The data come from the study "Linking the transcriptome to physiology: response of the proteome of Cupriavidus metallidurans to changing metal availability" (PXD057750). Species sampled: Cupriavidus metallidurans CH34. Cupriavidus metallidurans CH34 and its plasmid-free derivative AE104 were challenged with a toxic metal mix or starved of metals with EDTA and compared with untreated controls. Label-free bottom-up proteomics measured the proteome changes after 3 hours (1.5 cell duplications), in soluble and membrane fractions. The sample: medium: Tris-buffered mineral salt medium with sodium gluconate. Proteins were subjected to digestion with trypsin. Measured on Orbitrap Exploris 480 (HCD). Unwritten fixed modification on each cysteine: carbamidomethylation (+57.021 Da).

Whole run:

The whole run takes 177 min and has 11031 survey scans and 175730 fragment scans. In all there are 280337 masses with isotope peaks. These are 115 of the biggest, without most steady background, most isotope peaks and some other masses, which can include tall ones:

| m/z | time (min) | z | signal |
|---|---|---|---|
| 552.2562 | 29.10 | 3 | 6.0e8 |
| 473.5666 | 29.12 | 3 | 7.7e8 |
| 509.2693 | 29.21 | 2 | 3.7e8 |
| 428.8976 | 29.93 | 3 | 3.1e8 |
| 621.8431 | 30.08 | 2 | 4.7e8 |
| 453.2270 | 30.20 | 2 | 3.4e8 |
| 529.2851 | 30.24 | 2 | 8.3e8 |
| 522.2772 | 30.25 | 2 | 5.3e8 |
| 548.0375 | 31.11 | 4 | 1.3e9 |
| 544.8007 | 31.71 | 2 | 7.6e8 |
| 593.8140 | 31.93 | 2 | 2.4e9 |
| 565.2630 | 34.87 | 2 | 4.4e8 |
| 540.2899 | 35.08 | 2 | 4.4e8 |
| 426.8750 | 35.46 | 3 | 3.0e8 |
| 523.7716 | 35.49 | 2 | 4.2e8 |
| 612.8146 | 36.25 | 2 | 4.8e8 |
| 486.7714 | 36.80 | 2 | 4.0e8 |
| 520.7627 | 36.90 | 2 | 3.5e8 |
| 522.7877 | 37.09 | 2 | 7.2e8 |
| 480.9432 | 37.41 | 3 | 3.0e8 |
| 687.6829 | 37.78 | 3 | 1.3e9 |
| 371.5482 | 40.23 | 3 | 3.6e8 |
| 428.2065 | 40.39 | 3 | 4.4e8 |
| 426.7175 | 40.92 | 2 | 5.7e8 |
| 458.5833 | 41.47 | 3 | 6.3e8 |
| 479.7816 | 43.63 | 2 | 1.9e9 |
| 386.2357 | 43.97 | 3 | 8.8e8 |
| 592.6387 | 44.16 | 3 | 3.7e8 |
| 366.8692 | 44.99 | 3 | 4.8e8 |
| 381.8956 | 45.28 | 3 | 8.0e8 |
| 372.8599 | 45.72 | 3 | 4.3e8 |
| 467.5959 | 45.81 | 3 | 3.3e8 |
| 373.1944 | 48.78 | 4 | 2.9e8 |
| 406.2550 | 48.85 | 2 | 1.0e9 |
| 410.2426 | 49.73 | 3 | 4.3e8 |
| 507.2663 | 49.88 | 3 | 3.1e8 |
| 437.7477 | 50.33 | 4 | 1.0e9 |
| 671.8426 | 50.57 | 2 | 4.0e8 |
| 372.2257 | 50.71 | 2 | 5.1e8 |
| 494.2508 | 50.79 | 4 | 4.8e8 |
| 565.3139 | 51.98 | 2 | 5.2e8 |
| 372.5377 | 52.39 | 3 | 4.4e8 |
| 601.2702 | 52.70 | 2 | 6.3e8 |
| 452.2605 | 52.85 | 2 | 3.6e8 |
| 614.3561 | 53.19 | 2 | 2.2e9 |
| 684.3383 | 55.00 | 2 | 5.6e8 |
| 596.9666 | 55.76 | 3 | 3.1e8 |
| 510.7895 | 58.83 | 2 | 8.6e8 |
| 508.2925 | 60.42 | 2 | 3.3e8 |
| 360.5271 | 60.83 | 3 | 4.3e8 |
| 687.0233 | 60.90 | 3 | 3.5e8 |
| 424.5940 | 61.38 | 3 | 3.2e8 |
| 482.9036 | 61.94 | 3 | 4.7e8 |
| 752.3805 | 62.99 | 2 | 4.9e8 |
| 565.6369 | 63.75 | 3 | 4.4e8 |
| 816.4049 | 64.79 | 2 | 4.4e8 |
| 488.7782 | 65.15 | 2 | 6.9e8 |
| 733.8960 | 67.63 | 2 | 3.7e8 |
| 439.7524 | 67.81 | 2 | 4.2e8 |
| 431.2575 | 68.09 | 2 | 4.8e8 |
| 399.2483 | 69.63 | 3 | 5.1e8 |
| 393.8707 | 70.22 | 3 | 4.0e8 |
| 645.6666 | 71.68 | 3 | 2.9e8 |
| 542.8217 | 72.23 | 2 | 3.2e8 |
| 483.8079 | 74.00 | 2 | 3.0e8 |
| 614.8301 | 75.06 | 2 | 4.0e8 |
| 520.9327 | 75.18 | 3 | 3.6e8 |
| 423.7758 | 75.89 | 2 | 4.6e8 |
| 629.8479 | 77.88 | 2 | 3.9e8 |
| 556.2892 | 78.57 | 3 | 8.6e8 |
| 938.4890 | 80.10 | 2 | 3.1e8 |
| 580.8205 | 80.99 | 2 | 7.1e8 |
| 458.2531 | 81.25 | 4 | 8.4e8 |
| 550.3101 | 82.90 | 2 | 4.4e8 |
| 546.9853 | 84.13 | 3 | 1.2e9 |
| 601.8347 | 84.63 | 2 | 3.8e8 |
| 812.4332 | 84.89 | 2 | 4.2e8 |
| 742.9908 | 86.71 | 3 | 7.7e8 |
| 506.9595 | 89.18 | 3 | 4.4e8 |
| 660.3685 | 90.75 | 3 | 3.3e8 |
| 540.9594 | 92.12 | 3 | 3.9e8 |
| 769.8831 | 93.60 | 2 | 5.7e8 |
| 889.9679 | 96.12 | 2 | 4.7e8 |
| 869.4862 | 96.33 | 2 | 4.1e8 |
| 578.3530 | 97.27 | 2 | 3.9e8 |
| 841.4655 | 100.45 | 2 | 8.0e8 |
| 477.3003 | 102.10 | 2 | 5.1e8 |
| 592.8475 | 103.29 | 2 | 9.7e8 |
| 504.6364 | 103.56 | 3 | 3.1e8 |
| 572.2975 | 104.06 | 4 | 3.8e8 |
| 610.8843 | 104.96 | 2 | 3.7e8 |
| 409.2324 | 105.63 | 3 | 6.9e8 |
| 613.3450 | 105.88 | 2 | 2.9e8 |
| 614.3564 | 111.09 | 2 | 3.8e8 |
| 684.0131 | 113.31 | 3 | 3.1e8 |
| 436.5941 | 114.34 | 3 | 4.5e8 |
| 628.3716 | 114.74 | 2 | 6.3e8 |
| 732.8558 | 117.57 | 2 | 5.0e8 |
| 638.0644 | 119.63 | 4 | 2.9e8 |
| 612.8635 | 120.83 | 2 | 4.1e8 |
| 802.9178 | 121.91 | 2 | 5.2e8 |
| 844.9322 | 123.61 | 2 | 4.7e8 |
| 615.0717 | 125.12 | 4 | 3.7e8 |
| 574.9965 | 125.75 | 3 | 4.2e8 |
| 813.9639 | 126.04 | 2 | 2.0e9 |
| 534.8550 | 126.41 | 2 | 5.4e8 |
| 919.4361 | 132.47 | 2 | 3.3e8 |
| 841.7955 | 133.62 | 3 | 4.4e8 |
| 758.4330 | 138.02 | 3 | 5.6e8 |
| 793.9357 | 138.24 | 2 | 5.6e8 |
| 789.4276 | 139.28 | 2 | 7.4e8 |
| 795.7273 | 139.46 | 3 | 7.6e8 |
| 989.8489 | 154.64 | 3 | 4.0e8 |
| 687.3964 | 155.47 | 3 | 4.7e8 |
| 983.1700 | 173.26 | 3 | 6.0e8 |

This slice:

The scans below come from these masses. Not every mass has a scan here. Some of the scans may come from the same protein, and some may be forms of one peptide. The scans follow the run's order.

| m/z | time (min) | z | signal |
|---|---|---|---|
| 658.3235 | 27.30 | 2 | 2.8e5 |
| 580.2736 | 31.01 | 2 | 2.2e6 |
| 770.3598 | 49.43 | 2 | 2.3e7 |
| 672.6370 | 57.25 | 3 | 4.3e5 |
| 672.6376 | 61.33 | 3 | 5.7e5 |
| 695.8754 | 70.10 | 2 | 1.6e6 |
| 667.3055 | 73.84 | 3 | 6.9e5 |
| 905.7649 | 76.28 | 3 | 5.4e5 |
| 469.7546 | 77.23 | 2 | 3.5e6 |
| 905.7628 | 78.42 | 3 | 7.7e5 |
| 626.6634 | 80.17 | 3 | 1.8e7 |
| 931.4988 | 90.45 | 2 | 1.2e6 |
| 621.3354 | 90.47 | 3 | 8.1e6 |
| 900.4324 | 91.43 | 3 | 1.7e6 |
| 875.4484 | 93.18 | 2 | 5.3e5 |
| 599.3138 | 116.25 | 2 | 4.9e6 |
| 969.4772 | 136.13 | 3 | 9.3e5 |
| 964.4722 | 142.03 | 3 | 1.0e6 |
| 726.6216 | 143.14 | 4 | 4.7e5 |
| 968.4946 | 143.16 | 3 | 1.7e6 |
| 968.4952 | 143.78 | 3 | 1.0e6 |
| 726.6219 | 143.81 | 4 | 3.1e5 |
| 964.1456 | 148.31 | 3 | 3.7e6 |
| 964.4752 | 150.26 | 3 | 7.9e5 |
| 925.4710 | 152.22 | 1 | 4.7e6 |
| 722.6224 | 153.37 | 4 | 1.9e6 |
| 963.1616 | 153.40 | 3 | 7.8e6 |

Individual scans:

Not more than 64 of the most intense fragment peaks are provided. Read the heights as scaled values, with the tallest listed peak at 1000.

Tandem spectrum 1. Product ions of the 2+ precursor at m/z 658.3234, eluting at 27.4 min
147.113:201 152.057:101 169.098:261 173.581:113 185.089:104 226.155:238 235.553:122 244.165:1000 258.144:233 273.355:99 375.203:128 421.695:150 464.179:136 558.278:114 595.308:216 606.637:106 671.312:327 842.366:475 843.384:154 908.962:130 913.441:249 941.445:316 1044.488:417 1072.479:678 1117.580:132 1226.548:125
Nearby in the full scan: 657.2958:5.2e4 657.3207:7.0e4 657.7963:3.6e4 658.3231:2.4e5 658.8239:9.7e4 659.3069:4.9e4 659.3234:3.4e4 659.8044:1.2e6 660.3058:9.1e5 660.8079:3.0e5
Ion assignments: 147.113 = y1, 244.165 = y2, 375.203 = y3, 671.312 = b7, 842.366 = b9, 421.695 = b9²⁺, 941.445 = b10, 1072.479 = b11, 226.155 = y2-H2O, 1044.488 = a11
Putative peptide: RGGGEVN[+0.9840]GNVMPK
How sure: likely, 75%
Competing matches: something unlisted - unlikely, 25%

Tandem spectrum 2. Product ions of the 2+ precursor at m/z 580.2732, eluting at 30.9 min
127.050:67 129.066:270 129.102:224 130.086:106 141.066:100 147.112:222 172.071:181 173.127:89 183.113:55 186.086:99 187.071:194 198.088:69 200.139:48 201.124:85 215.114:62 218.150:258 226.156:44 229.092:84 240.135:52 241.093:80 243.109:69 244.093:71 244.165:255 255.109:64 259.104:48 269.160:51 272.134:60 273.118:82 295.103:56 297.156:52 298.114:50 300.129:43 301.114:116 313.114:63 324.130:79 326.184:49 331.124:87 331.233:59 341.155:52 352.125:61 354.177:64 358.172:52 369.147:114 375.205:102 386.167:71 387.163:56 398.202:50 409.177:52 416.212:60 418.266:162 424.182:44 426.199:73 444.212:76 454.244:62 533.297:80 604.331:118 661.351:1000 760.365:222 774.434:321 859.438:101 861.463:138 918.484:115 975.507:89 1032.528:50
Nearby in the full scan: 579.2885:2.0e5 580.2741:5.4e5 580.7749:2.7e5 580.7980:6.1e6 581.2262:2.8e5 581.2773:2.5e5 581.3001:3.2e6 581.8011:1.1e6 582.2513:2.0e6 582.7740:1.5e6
Ion assignments: 147.112 = y1, 244.165 = y2, 375.205 = y3, 760.365 = y7, 859.438 = y8, 172.071 = b3, 301.114 = b4, 129.102 = y1-H2O, 130.086 = y1-NH3, 226.156 = y2-H2O, 273.118 = a4
Putative peptide: GGGEVN[+0.9840]GNVMPK
How sure: likely, 80%
Competing matches: GGGEVNGN[+0.9840]VMPK - unlikely, 15%

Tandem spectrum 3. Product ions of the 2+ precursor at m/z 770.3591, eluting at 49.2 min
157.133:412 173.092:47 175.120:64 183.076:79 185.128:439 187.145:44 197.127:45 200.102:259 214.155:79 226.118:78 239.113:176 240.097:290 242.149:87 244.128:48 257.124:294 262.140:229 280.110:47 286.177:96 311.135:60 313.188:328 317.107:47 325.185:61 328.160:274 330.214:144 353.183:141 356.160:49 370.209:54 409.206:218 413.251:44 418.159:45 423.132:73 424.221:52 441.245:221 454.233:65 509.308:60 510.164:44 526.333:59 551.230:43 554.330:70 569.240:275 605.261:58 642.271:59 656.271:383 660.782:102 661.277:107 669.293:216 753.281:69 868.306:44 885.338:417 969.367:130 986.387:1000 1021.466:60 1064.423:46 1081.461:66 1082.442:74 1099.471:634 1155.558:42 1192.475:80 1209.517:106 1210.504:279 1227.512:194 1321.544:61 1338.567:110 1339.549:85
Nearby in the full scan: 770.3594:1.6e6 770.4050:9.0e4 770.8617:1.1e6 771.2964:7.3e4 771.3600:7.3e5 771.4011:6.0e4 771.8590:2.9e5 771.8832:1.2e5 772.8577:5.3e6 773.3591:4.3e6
Ion assignments: 262.140 = y2, 409.206 = y3, 569.240 = y4, 656.271 = y5, 885.338 = y7, 986.387 = y8, 1099.471 = y9, 185.128 = b2, 313.188 = b3, 441.245 = b4, 554.330 = b5, 244.128 = y2-H2O, 551.230 = y4-H2O, 753.281 = y6-NH3, 868.306 = y7-NH3, 969.367 = y8-NH3, 1081.461 = y9-H2O, 1082.442 = y9-NH3, 1209.517 = y10-H2O, 1210.504 = y10-NH3, 605.261 = y10-H2O²⁺, 1338.567 = y11-NH3, 669.293 = y11-H2O²⁺, 424.221 = b4-NH3, 157.133 = a2, 413.251 = a4, 526.333 = a5, 200.102 = AQ internal, 214.155 = QL-CO internal, 242.149 = QL internal, 257.124 = QQ internal, 317.107 = DNS internal, 328.160 = AQQ internal, 370.209 = QQL internal, 418.159 = TDNS internal, 423.132 = CFD internal, 510.164 = SCFD internal
Putative peptide: LAQQLTDNSCFDK
How sure: confident, 99%

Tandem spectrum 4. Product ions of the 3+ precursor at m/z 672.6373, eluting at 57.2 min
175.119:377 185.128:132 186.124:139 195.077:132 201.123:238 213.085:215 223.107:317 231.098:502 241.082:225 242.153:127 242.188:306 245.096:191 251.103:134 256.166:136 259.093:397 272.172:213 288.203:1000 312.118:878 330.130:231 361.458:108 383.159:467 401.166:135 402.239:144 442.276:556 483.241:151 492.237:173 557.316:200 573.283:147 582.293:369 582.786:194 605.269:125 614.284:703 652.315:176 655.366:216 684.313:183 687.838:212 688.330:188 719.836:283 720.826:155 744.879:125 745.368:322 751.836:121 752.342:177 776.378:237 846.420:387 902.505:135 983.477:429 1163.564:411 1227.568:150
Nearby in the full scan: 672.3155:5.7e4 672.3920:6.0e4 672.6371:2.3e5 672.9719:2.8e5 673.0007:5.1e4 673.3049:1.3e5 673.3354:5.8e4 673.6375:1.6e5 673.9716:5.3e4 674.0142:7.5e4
Ion assignments: 175.119 = y1, 272.172 = y2, 442.276 = y4, 745.368 = y7, 846.420 = y8, 983.477 = y9, 492.237 = y9²⁺, 1227.568 = y11, 614.284 = y11²⁺, 751.836 = y14²⁺, 259.093 = b2, 330.130 = b3, 401.166 = b4, 483.241 = y9-H2O²⁺, 1163.564 = y11-CH4SO, 719.836 = y14-CH4SO²⁺, 241.082 = b2-H2O, 312.118 = b3-H2O, 383.159 = b4-H2O, 231.098 = a2, 185.128 = AL internal, 242.153 = LAG internal, 245.096 = M[+15.9949]P internal, 256.166 = AAL internal, 752.342 = y14²⁺ isotope
Putative peptide: EEAALAGM[+15.9949]PM[+15.9949]HTGMDGLPR
How sure: confident, 99%

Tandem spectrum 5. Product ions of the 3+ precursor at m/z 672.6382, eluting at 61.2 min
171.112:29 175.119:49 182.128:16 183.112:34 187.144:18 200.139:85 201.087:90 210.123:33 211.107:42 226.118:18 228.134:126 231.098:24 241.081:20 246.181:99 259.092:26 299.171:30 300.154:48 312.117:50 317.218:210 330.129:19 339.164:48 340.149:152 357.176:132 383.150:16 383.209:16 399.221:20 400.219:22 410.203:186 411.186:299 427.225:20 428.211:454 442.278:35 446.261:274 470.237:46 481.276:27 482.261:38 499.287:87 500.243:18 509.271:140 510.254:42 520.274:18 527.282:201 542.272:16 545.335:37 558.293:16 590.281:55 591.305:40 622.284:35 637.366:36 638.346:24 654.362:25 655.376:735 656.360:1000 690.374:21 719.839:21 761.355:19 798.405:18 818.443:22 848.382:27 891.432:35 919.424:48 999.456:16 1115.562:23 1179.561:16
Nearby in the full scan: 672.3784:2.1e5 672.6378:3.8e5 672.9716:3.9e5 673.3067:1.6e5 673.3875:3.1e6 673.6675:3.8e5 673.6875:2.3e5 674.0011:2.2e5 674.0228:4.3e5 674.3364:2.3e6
Same precursor as scan 4, but 4 min later. A modification may sit on another residue here, which would move the fragments between the two sites. The peaks in common include that scan's b2, b3, y1 and y4.
Ion assignments: 175.119 = y1, 442.278 = y4, 761.355 = y7, 999.456 = y9, 500.243 = y9²⁺, 622.284 = y11²⁺, 259.092 = b2, 330.129 = b3, 798.405 = y8-CH4SO, 1179.561 = y11-CH4SO, 590.281 = y11-CH4SO²⁺, 241.081 = b2-H2O, 312.117 = b3-H2O, 383.150 = b4-H2O, 231.098 = a2
Putative peptide: EEAALAGMPM[+15.9949]HTGM[+15.9949]DGLPR
How sure: probable, 85%
Competing matches: EEAALAGM[+15.9949]PMHTGM[+15.9949]DGLPR - unlikely, 5%

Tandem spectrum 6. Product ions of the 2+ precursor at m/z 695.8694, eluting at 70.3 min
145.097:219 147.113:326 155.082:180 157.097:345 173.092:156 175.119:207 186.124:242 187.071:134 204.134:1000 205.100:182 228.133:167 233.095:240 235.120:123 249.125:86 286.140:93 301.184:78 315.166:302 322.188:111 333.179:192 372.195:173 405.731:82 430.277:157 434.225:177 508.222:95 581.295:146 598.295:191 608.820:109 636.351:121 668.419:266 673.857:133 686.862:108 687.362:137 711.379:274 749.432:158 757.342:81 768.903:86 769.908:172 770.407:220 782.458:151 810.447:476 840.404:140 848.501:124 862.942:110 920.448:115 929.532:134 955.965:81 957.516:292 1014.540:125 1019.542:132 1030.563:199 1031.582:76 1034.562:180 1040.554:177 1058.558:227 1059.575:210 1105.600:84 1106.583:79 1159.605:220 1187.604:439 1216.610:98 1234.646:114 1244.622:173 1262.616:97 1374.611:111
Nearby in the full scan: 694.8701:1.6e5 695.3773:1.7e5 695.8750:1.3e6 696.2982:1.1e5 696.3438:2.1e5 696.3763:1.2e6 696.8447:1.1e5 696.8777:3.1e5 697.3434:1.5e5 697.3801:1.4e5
Ion assignments: 147.113 = y1, 204.134 = y2, 333.179 = y3, 434.225 = y4, 581.295 = y5, 1019.542 = y9, 372.195 = b3, 598.295 = b5, 711.379 = b6, 810.447 = b7, 405.731 = b7²⁺, 957.516 = b8, 1058.558 = b9, 1187.604 = b10, 1244.622 = b11, 186.124 = y2-H2O, 315.166 = y3-H2O, 1040.554 = b9-H2O, 782.458 = a7, 1030.563 = a9, 1159.605 = a10, 686.862 = precursor-H2O²⁺, 687.362 = precursor-NH3²⁺, 187.071 = EG internal, 249.125 = FT internal
Putative peptide: TNRPELVFTEGK
How sure: confident, 99%

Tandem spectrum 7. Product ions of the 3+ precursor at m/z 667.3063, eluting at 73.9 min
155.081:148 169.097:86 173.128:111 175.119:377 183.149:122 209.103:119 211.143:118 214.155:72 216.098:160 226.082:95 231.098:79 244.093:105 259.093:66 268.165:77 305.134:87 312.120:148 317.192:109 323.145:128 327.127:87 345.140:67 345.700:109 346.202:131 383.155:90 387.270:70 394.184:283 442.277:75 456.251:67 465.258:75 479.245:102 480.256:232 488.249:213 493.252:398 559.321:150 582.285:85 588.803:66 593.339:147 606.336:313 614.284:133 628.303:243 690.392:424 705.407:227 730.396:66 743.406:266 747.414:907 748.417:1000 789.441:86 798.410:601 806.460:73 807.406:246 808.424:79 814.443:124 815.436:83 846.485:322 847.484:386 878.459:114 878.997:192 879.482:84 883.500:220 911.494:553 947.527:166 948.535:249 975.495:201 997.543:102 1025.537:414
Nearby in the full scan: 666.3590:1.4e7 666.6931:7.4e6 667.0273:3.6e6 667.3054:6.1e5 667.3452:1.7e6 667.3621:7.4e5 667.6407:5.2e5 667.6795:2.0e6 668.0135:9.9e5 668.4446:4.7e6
Ion assignments: 175.119 = y1, 442.277 = y4, 614.284 = y11²⁺, 259.093 = b2, 798.410 = y8-CH4SO, 582.285 = y11-CH4SO²⁺, 312.120 = b3-H2O, 383.155 = b4-H2O, 231.098 = a2
Putative peptide: EEAALAGMPMHTGM[+15.9949]DGLPR
How sure: unlikely, 30%
Competing matches: EEAALAGMPM[+15.9949]HTGMDGLPR - unlikely, 30%; something unlisted - possible, 40%
Probably co-isolated: GQHAVIVTNETVGPLYAAR, charge 3, m/z 666.02; its peaks: 317.192 = y3, 323.145 = b3, 394.184 = b4, 480.256 = y4, 493.252 = b5, 593.339 = y5, 606.336 = b6, 690.392 = y6, 705.407 = b7, 747.414 = y7, 846.485 = y8, 947.527 = y9

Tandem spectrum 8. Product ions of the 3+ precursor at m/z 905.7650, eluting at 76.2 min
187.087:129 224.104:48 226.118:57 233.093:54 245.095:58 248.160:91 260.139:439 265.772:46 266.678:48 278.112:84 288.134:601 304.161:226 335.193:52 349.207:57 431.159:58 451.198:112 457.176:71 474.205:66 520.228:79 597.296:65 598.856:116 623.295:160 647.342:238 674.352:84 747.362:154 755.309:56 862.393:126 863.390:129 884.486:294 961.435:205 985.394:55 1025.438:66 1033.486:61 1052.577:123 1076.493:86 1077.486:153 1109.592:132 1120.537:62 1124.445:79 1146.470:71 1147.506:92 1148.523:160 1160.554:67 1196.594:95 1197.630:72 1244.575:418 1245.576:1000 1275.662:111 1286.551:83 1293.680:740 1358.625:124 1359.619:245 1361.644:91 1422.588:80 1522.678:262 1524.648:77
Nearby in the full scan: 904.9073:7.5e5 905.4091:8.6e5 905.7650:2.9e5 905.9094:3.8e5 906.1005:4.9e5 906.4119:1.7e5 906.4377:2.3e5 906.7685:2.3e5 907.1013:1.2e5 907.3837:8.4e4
Ion assignments: 248.160 = y2, 349.207 = y3, 674.352 = y6, 884.486 = y8, 1052.577 = y10, 1109.592 = y11, 1293.680 = y13, 647.342 = y13²⁺, 1146.470 = b11, 1422.588 = b13, 1275.662 = y13-H2O, 1025.438 = b10-CH4SO, 226.118 = GPA internal
Putative peptide: GQPDPMQTSM[+15.9949]GYIPSGPAPLTSHTTK
How sure: possible, 45%
Competing matches: GQPDPM[+15.9949]QTSMGYIPSGPAPLTSHTTK - possible, 45%
Probably co-isolated: TWYNPADVDVQTDER, charge 2, m/z 904.91; its peaks: 288.134 = b2, 304.161 = y2, 451.198 = b3, 747.362 = y6, 862.393 = y7, 1244.575 = y11, 1358.625 = y12

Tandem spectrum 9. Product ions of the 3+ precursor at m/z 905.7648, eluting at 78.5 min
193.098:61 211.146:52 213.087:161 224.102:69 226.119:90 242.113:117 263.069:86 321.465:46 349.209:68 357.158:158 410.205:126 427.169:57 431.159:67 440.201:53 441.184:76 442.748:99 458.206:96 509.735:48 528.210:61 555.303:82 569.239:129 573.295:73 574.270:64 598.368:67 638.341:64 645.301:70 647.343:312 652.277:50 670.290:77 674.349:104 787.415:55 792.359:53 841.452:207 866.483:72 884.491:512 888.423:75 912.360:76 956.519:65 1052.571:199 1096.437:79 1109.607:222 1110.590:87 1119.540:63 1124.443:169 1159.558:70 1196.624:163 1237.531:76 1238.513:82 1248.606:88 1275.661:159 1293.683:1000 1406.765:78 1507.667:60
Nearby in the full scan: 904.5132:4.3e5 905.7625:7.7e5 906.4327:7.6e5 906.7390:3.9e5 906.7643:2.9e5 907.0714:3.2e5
Ion assignments: 349.209 = y3, 573.295 = y5, 674.349 = y6, 884.491 = y8, 442.748 = y8²⁺, 1052.571 = y10, 1109.607 = y11, 555.303 = y11²⁺, 1196.624 = y12, 1293.683 = y13, 647.343 = y13²⁺, 1406.765 = y14, 1159.558 = y22²⁺, 866.483 = y8-H2O, 1275.661 = y13-H2O, 638.341 = y13-H2O²⁺, 211.146 = IP internal, 213.087 = PD internal, 224.102 = PSG-H2O internal, 226.119 = QP internal, 242.113 = PSG internal, 410.205 = PSGPA internal
Putative peptide: GQPDPM[+15.9949]QTSMGYIPSGPAPLTSHTTK
How sure: possible, 45%
Competing matches: GQPDPMQTSM[+15.9949]GYIPSGPAPLTSHTTK - possible, 45%

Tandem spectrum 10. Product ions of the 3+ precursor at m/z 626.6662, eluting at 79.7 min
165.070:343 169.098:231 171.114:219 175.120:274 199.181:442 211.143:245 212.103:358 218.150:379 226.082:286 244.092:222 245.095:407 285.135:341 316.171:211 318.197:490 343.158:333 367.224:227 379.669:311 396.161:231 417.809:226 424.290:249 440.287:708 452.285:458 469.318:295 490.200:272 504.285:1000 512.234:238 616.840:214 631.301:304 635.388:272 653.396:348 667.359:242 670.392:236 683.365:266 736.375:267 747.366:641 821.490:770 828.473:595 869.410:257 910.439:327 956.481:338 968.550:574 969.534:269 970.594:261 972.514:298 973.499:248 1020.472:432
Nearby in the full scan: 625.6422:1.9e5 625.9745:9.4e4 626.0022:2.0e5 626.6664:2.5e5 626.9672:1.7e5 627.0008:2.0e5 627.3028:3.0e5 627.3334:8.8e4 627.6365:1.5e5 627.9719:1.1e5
Ion assignments: 504.285 = y4, 747.366 = y6, 910.439 = y7, 469.318 = b4, 653.396 = b6, 821.490 = b8, 968.550 = b9, 736.375 = b13²⁺, 440.287 = y4-CH4SO, 452.285 = b4-NH3, 635.388 = b6-H2O, 318.197 = b6-H2O²⁺
Putative peptide: KLLNPSPAFYNEPM[+15.9949]LK
How sure: probable, 90%

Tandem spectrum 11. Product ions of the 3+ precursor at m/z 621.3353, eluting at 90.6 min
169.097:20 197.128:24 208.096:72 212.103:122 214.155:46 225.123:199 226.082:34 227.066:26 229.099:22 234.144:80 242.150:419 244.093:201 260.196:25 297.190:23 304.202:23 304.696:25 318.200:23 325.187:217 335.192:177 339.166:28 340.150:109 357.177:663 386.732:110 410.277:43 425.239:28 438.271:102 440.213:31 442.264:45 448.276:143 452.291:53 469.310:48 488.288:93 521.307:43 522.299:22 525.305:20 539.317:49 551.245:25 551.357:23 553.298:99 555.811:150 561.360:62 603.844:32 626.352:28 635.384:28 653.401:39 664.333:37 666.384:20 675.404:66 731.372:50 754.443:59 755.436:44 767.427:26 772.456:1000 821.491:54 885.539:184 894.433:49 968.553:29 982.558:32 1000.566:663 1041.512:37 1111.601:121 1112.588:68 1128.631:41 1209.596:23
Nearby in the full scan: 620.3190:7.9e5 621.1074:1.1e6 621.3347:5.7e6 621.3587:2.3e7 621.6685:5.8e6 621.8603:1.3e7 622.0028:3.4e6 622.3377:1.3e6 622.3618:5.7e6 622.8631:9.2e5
Relative to scan 10, the neutral mass is about 15.99 Da lighter. Recurring here: that scan's b4, b6, b8 and b9. Moved by the same mass: scan 10's y4 to 488.288, y6 to 731.372, y7 to 894.433.
Ion assignments: 260.196 = y2, 488.288 = y4, 731.372 = y6, 894.433 = y7, 1041.512 = y8, 1209.596 = y10, 469.310 = b4, 653.401 = b6, 821.491 = b8, 968.553 = b9, 452.291 = b4-NH3, 635.384 = b6-H2O, 318.200 = b6-H2O²⁺
Putative peptide: KLLNPSPAFYNEPMLK
How sure: probable, 90%
Probably co-isolated: LQDLPNLLTSK, charge 2, m/z 621.36; its peaks: 234.144 = y2, 242.150 = b2, 335.192 = y3, 357.177 = b3, 448.276 = y4, 561.360 = y5, 675.404 = y6, 772.456 = y7, 885.539 = y8, 1000.566 = y9

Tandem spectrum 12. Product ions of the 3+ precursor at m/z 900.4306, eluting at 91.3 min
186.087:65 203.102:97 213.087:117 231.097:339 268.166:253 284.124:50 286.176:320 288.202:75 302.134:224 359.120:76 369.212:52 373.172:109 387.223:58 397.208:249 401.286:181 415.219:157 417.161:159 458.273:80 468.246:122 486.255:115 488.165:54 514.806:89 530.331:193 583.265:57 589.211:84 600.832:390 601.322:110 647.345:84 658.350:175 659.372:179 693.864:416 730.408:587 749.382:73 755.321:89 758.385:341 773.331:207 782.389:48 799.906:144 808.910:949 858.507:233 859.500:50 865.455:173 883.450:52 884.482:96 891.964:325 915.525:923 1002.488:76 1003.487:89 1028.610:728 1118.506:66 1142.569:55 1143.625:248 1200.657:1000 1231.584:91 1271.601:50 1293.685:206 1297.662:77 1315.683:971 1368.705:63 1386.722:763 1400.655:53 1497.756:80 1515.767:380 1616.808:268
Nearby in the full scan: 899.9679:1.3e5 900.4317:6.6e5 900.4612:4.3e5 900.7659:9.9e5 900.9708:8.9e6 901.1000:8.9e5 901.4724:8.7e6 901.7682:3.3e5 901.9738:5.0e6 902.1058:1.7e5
Ion assignments: 884.482 = y8, 1293.685 = y13, 647.345 = y13²⁺, 186.087 = b2, 1142.569 = y22-H2O²⁺
Putative peptide: GQPDPMQTSMGYIPSGPAPLTSHTTK
How sure: possible, 60%
Competing matches: something unlisted - possible, 40%

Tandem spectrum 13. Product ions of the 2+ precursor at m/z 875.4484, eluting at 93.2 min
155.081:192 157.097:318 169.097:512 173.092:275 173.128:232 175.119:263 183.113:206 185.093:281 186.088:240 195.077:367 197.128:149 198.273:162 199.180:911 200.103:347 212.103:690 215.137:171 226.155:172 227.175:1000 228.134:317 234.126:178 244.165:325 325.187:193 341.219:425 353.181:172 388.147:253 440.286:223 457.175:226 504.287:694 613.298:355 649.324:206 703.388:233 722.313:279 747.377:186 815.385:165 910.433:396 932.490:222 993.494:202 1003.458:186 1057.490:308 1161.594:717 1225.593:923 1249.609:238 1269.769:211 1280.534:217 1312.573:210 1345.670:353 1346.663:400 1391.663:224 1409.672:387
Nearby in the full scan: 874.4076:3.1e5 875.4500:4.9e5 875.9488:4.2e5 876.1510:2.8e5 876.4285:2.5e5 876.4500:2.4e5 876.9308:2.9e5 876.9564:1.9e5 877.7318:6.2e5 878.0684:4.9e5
Compared with scan 10, this peptide measures about 128.09 Da lighter. The peaks in common include that scan's y4, y6 and y7. Shifted by that mass: that scan's b4 to 341.219 (b3 here).
Ion assignments: 504.287 = y4, 747.377 = y6, 910.433 = y7, 1057.490 = y8, 1225.593 = y10, 613.298 = y10²⁺, 1409.672 = y12, 227.175 = b2, 341.219 = b3, 440.286 = y4-CH4SO, 1161.594 = y10-CH4SO, 1345.670 = y12-CH4SO, 1391.663 = y12-H2O, 199.180 = a2, 325.187 = LNP internal, 353.181 = PSPA internal, 722.313 = PAFYNE internal, 1346.663 = y12-CH4SO isotope
Putative peptide: LLNPSPAFYNEPM[+15.9949]LK
How sure: confident, 99%

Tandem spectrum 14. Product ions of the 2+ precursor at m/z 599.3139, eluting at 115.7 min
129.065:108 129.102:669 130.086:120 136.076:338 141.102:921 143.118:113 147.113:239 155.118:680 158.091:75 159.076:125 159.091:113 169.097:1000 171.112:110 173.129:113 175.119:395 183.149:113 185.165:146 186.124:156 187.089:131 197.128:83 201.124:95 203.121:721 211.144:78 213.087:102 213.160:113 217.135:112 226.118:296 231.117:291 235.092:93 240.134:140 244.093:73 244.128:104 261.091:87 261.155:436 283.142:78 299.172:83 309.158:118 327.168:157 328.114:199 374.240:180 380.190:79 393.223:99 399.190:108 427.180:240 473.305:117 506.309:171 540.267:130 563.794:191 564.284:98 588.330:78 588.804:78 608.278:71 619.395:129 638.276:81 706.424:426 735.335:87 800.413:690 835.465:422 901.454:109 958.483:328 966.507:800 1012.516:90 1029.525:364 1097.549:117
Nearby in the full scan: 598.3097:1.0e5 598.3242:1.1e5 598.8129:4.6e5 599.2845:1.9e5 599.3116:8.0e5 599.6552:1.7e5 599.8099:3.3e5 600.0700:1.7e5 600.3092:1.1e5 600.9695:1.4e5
Ion assignments: 175.119 = y1, 393.223 = y3, 506.309 = y4, 619.395 = y5, 706.424 = y6, 835.465 = y7, 966.507 = y8, 1097.549 = y9, 231.117 = b2, 158.091 = y1-NH3, 540.267 = y9-H2O²⁺, 203.121 = a2
Putative peptide: VMMESLLAFR selected as M+1
How sure: probable, 90%

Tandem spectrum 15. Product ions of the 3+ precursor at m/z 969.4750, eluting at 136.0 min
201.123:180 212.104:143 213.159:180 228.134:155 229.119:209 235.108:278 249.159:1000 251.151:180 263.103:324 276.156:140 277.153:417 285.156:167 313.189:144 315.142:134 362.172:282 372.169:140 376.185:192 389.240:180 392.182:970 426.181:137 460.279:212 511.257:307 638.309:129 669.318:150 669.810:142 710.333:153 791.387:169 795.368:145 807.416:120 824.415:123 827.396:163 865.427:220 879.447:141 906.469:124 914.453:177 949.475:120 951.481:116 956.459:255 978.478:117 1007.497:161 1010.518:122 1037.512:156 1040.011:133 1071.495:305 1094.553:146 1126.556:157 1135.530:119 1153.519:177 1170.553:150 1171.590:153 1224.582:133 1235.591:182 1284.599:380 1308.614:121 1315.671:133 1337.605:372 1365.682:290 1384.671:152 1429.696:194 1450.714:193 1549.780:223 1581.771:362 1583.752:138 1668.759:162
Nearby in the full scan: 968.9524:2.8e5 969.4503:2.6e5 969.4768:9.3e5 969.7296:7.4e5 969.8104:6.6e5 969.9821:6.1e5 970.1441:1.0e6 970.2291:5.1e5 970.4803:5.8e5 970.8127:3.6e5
Ion assignments: 276.156 = y2, 389.240 = y3, 460.279 = y4, 1235.591 = y11, 1429.696 = y13, 807.416 = y15²⁺, 949.475 = y18²⁺, 277.153 = b2, 392.182 = b3, 638.309 = b5, 1171.590 = y11-CH4SO, 1365.682 = y13-CH4SO, 1126.556 = y21-NH3²⁺, 827.396 = b15-H2O²⁺, 249.159 = a2, 285.156 = VQG internal, 313.189 = IQA internal, 362.172 = DFV internal, 372.169 = QGW internal, 376.185 = LDF internal
Putative peptide: YLDFVQGWAVNALGHSNEGM[+15.9949]IQALEK
How sure: probable, 90%

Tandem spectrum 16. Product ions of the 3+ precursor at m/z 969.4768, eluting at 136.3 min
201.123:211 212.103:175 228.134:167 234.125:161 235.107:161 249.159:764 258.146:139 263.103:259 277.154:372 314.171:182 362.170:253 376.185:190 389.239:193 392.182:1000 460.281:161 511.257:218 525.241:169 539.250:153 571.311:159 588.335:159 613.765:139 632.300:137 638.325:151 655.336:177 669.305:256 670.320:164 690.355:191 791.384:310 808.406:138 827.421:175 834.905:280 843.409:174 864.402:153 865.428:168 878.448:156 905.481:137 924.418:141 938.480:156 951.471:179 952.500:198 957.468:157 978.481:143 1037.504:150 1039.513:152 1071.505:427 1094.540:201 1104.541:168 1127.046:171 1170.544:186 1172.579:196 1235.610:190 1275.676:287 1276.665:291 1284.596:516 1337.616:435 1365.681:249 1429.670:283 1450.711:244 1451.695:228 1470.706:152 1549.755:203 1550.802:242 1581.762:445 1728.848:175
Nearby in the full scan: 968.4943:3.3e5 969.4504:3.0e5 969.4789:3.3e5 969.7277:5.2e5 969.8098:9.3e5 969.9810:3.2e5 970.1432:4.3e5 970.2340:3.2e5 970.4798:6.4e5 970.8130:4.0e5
Same precursor as scan 15 and at about the same time. The peaks in common include scan 15's b2, b3, b5, y3, y4, y11 and y13.
Ion assignments: 389.239 = y3, 460.281 = y4, 588.335 = y5, 905.481 = y8, 1235.610 = y11, 1429.670 = y13, 277.154 = b2, 392.182 = b3, 539.250 = b4, 638.325 = b5, 258.146 = y2-H2O, 571.311 = y5-NH3, 1365.681 = y13-CH4SO, 827.421 = b15-H2O²⁺, 249.159 = a2, 511.257 = a4, 314.171 = ALE internal, 362.170 = DFV internal, 376.185 = LDF internal
Putative peptide: YLDFVQGWAVNALGHSNEGM[+15.9949]IQALEK
How sure: probable, 90%

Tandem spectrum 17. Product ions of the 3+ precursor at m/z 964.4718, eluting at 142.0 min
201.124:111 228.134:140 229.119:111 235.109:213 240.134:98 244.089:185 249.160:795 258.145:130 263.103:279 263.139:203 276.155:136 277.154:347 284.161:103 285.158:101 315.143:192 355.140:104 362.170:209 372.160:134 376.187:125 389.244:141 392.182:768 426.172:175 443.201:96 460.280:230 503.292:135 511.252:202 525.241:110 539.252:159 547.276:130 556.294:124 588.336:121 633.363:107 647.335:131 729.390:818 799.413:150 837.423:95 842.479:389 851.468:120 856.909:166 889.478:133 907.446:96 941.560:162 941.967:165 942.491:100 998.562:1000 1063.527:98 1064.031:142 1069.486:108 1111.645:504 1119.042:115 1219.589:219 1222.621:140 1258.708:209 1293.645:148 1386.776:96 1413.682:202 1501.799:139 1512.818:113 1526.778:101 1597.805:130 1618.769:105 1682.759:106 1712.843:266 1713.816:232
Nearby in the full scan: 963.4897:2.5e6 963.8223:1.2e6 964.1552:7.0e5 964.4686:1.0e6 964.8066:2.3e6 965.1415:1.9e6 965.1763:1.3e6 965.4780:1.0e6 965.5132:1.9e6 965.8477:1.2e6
Relative to scan 15, this peptide measures about 15.01 Da lighter. The peaks in common include that scan's b2, b3, y2, y3 and y4. Shifted by that mass, divided by the ion's charge: that scan's y18²⁺ to 941.967.
Ion assignments: 276.155 = y2, 389.244 = y3, 460.280 = y4, 588.336 = y5, 889.478 = y8, 1219.589 = y11, 1413.682 = y13, 1526.778 = y14, 1597.805 = y15, 799.413 = y15²⁺, 1712.843 = y16, 856.909 = y16²⁺, 941.967 = y18²⁺, 1063.527 = y20²⁺, 277.154 = b2, 392.182 = b3, 539.252 = b4, 258.145 = y2-H2O, 1119.042 = y21-NH3²⁺, 249.160 = a2, 511.252 = a4, 285.158 = VQG internal, 315.143 = GWA internal, 362.170 = DFV internal, 376.187 = LDF internal, 1064.031 = y20²⁺ isotope
Putative peptide: YLDFVQGWAVN[+0.9840]ALGHSNEGMIQALEK
How sure: confident, 98%

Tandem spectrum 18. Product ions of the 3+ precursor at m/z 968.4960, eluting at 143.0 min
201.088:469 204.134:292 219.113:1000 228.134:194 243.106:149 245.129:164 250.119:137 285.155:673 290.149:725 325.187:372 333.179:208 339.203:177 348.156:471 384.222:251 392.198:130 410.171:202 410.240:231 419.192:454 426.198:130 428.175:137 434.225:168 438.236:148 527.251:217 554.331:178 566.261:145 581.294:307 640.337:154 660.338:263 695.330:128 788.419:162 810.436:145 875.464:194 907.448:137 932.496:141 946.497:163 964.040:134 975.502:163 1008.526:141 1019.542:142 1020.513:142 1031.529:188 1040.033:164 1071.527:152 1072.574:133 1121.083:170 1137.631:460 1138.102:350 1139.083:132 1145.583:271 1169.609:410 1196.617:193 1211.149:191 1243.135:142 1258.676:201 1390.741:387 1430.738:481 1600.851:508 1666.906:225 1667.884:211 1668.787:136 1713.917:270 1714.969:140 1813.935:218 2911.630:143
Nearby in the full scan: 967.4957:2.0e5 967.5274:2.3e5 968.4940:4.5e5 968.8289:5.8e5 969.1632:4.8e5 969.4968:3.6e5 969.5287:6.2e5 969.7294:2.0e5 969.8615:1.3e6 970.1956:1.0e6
Compared with scan 6, the neutral mass is about 1512.74 Da heavier. Recurring here: that scan's y2, y3, y4, y5 and y9.
Ion assignments: 204.134 = y2, 333.179 = y3, 434.225 = y4, 581.294 = y5, 1019.542 = y9, 1390.741 = y12, 1666.906 = y14, 1813.935 = y15, 907.448 = y15²⁺, 1121.083 = y19²⁺, 1169.609 = y20²⁺, 1243.135 = y21²⁺, 219.113 = b2, 290.149 = b3, 419.192 = b4, 566.261 = b5, 875.464 = y15-CH4SO²⁺, 1211.149 = y21-CH4SO²⁺, 325.187 = PVQ internal, 348.156 = FAE internal
Putative peptide: AFAEFPVQSLM[+15.9949]YITNRPELVFTEGK
How sure: confident, 99%

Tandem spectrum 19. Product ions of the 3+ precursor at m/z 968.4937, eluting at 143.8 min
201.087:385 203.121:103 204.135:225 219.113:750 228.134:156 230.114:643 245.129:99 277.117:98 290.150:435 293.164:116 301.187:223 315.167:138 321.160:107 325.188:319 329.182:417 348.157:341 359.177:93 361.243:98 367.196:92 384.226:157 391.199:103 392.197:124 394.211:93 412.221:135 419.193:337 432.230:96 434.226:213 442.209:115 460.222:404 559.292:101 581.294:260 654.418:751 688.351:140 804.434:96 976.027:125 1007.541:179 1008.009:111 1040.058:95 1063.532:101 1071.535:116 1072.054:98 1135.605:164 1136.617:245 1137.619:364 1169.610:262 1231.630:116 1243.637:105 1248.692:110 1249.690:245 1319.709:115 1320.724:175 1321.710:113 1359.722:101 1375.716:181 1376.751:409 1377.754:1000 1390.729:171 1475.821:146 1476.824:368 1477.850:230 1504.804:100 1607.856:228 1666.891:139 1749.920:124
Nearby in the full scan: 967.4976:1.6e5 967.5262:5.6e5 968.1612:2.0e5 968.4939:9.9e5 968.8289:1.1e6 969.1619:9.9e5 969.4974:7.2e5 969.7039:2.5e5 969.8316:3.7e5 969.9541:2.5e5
Same precursor as scan 18. The peaks in common include scan 18's b3, b4, y2, y4, y5, y12, y14 and y20²⁺.
Ion assignments: 204.135 = y2, 434.226 = y4, 581.294 = y5, 1390.729 = y12, 1666.891 = y14, 1071.535 = y18²⁺, 1169.610 = y20²⁺, 219.113 = b2, 290.150 = b3, 419.193 = b4, 315.167 = y3-H2O, 1749.920 = y15-CH4SO, 391.199 = a4, 325.188 = PVQ internal, 329.182 = QSL internal, 348.157 = FAE internal, 412.221 = PVQS internal
Putative peptide: AFAEFPVQSLM[+15.9949]YITNRPELVFTEGK
How sure: probable, 90%

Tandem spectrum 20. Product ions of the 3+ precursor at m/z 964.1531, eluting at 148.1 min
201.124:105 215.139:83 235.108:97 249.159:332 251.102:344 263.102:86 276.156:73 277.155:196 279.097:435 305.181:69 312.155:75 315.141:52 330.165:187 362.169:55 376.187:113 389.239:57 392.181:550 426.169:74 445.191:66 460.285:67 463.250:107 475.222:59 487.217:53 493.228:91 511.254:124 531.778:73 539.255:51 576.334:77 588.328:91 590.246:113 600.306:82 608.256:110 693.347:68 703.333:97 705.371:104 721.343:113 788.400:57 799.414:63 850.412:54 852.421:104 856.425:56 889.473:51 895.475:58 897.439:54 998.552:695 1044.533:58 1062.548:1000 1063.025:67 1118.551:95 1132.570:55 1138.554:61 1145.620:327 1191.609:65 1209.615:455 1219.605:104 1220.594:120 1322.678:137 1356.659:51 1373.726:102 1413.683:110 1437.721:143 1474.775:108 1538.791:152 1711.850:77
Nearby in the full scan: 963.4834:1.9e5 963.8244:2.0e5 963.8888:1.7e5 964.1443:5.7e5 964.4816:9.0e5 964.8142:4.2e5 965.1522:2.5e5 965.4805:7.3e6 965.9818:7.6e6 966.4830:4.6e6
Against scan 17, the neutral mass is about 0.96 Da lighter. The peaks in common include that scan's y2, y3, y4, y5, y8, y11, y13 and y15²⁺. Moved by the same mass, divided by the ion's charge: that scan's y16 to 1711.850, y16²⁺ to 856.425.
Ion assignments: 276.156 = y2, 389.239 = y3, 460.285 = y4, 588.328 = y5, 889.473 = y8, 1132.570 = y10, 1219.605 = y11, 1356.659 = y12, 1413.683 = y13, 799.414 = y15²⁺, 1711.850 = y16, 856.425 = y16²⁺, 1063.025 = y20²⁺, 277.155 = b2, 392.181 = b3, 539.255 = b4, 897.439 = y17-NH3²⁺, 1118.551 = y21-NH3²⁺, 249.159 = a2, 511.254 = a4, 362.169 = DFV internal, 376.187 = LDF internal
Putative peptide: YLDFVQGWAVNALGHSNEGMIQALEK
How sure: probable, 90%

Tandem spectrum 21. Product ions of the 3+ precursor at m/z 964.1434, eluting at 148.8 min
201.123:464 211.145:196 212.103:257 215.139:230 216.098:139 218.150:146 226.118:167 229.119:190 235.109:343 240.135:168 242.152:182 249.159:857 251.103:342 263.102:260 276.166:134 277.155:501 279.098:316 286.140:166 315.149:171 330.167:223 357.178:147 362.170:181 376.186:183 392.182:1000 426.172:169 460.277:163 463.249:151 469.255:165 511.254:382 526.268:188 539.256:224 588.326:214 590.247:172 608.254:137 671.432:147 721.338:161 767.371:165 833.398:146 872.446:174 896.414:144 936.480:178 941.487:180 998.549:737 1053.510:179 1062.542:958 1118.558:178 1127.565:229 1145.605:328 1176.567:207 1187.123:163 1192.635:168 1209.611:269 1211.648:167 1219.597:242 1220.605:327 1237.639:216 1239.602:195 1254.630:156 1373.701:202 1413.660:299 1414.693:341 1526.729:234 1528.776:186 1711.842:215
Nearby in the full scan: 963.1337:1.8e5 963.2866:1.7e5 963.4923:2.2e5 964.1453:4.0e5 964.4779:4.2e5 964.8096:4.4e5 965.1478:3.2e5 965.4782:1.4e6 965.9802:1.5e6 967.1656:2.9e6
Same precursor as scan 20. Shared peaks include scan 20's b2, b3, b4, y4, y5, y11, y13 and y16.
Ion assignments: 460.277 = y4, 588.326 = y5, 1219.597 = y11, 1413.660 = y13, 1711.842 = y16, 941.487 = y18²⁺, 277.155 = b2, 392.182 = b3, 539.256 = b4, 872.446 = y8-NH3, 1118.558 = y21-NH3²⁺, 249.159 = a2, 511.254 = a4, 242.152 = ALG internal, 362.170 = DFV internal, 376.186 = LDF internal, 1220.605 = y11 isotope
Putative peptide: YLDFVQGWAVNALGHSNEGMIQALEK
How sure: probable, 90%

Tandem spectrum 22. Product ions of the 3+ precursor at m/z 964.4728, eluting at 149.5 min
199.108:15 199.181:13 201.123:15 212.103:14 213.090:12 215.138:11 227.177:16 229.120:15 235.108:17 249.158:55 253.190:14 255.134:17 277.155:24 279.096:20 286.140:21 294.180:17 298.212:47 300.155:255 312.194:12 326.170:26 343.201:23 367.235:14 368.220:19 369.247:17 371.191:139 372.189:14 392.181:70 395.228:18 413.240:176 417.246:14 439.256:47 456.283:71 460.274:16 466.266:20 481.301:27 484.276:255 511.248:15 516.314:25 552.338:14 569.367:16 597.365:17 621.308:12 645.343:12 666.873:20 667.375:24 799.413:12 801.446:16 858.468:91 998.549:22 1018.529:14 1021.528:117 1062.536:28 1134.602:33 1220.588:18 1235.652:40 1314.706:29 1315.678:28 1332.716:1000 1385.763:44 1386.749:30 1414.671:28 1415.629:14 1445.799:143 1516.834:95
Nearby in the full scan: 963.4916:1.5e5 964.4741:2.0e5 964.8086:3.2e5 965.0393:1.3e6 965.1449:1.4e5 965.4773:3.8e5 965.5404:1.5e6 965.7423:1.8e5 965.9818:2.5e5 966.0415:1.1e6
The same precursor as scan 17, but 8 min later. A modification may sit on another residue here, which would move the fragments between the two sites. The peaks in common include that scan's b2, b3 and y4.
Ion assignments: 460.274 = y4, 1018.529 = y9, 1220.588 = y11, 1414.671 = y13, 277.155 = b2, 392.181 = b3, 249.158 = a2
Putative peptide: YLDFVQGWAVNALGHSN[+0.9840]EGMIQALEK
How sure: possible, 55%
Competing matches: something unlisted - possible, 45%

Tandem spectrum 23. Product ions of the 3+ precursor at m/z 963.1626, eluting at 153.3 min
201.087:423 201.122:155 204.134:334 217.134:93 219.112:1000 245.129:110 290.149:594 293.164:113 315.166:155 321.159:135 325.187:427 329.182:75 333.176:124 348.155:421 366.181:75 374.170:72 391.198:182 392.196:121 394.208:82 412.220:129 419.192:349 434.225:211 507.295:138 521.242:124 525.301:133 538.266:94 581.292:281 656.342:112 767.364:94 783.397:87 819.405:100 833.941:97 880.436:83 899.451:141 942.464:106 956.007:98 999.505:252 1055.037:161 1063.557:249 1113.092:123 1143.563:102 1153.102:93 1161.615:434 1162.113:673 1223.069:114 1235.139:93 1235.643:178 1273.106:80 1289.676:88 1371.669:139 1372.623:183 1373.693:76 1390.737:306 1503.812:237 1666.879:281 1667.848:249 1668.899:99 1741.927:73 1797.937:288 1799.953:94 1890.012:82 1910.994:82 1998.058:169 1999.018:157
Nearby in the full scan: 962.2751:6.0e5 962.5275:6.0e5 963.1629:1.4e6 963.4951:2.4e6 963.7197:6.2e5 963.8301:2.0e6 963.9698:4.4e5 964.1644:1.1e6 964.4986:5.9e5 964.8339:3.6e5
Compared with scan 19, this peptide measures about 15.99 Da lighter. Recurring here: that scan's b2, b3, b4, y2, y4, y5, y12 and y14. Moved by the same mass, divided by the ion's charge: that scan's y18²⁺ to 1063.557, y20²⁺ to 1161.615.
Ion assignments: 204.134 = y2, 333.176 = y3, 434.225 = y4, 581.292 = y5, 1289.676 = y11, 1390.737 = y12, 1503.812 = y13, 1666.879 = y14, 833.941 = y14²⁺, 1797.937 = y15, 899.451 = y15²⁺, 1910.994 = y16, 956.007 = y16²⁺, 1998.058 = y17, 999.505 = y17²⁺, 1063.557 = y18²⁺, 1113.092 = y19²⁺, 1161.615 = y20²⁺, 1235.139 = y21²⁺, 219.112 = b2, 290.149 = b3, 419.192 = b4, 315.166 = y3-H2O, 1373.693 = y12-NH3, 1055.037 = y18-NH3²⁺, 1153.102 = y20-NH3²⁺, 391.198 = a4, 201.087 = AE internal, 201.122 = SL internal, 217.134 = FP-CO internal, 245.129 = FP internal, 325.187 = PVQ internal, 329.182 = QSL internal, 348.155 = FAE internal, 374.170 = EFP internal, 412.220 = PVQS internal, 525.301 = PVQSL internal, 656.342 = PVQSLM internal, 1162.113 = y20²⁺ isotope, 1235.643 = y21²⁺ isotope
Putative peptide: AFAEFPVQSLMYITNRPELVFTEGK
How sure: confident, 99%

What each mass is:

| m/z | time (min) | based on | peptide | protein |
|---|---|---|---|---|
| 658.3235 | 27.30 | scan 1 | RGGGEVN[+0.9840]GNVMPK (uncertain) | Pseudouridine synthase (Q1LLR3), if the peptide is right |
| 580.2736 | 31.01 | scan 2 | GGGEVN[+0.9840]GNVMPK (site uncertain) | Pseudouridine synthase (Q1LLR3) |
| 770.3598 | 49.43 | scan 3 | LAQQLTDNSCFDK | argD |
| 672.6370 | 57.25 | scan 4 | EEAALAGM[+15.9949]PM[+15.9949]HTGMDGLPR | Pseudouridine synthase (Q1LLR3) |
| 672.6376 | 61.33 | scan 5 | EEAALAGMPM[+15.9949]HTGM[+15.9949]DGLPR (site uncertain) | Pseudouridine synthase (Q1LLR3) |
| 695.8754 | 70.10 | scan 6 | TNRPELVFTEGK | argD |
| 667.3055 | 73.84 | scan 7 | EEAALAGMPMHTGM[+15.9949]DGLPR (only a guess) | Pseudouridine synthase (Q1LLR3), if the peptide is right |
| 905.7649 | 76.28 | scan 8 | GQPDPMQTSM[+15.9949]GYIPSGPAPLTSHTTK (site uncertain) | Pseudouridine synthase (Q1LLR3) |
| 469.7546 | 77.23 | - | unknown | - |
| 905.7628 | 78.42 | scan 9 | GQPDPM[+15.9949]QTSMGYIPSGPAPLTSHTTK (site uncertain) | Pseudouridine synthase (Q1LLR3) |
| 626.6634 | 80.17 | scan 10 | KLLNPSPAFYNEPM[+15.9949]LK | argD |
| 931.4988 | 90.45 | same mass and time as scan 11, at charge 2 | KLLNPSPAFYNEPMLK | argD |
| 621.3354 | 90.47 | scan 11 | KLLNPSPAFYNEPMLK | argD |
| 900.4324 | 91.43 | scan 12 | GQPDPMQTSMGYIPSGPAPLTSHTTK (uncertain) | Pseudouridine synthase (Q1LLR3), if the peptide is right |
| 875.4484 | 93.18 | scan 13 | LLNPSPAFYNEPM[+15.9949]LK | argD |
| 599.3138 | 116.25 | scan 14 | VMMESLLAFR selected as M+1 | hemB |
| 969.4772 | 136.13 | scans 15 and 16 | YLDFVQGWAVNALGHSNEGM[+15.9949]IQALEK | argD |
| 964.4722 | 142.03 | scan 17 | YLDFVQGWAVN[+0.9840]ALGHSNEGMIQALEK | argD |
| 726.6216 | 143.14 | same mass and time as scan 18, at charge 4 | AFAEFPVQSLM[+15.9949]YITNRPELVFTEGK | argD |
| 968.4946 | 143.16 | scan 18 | AFAEFPVQSLM[+15.9949]YITNRPELVFTEGK | argD |
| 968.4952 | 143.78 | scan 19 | AFAEFPVQSLM[+15.9949]YITNRPELVFTEGK | argD |
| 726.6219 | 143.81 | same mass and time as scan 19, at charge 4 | AFAEFPVQSLM[+15.9949]YITNRPELVFTEGK | argD |
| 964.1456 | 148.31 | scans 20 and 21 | YLDFVQGWAVNALGHSNEGMIQALEK | argD |
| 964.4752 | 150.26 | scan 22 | YLDFVQGWAVNALGHSN[+0.9840]EGMIQALEK (uncertain) | argD, if the peptide is right |
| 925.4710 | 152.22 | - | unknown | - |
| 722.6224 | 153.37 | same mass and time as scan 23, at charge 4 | AFAEFPVQSLMYITNRPELVFTEGK | argD |
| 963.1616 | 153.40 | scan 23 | AFAEFPVQSLMYITNRPELVFTEGK | argD |

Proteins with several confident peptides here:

- Scans 2, 4, 5, 8 and 9: 3 peptides of Pseudouridine synthase (Rmet_2034, Q1LLR3). These scans cover residues 499-517, 534-559 and 602-613 of its 631 residues. Scans 1, 7 and 12 may belong here too.
- Scans 3, 6, 10, 11, 13, 15, 16, 17, 18, 19, 20, 21 and 23: 6 peptides of Acetylornithine aminotransferase (argD, Q1LJE1). These scans cover residues 2-26, 38-63 and 67-95 of its 395 residues. Scan 22 may belong here too.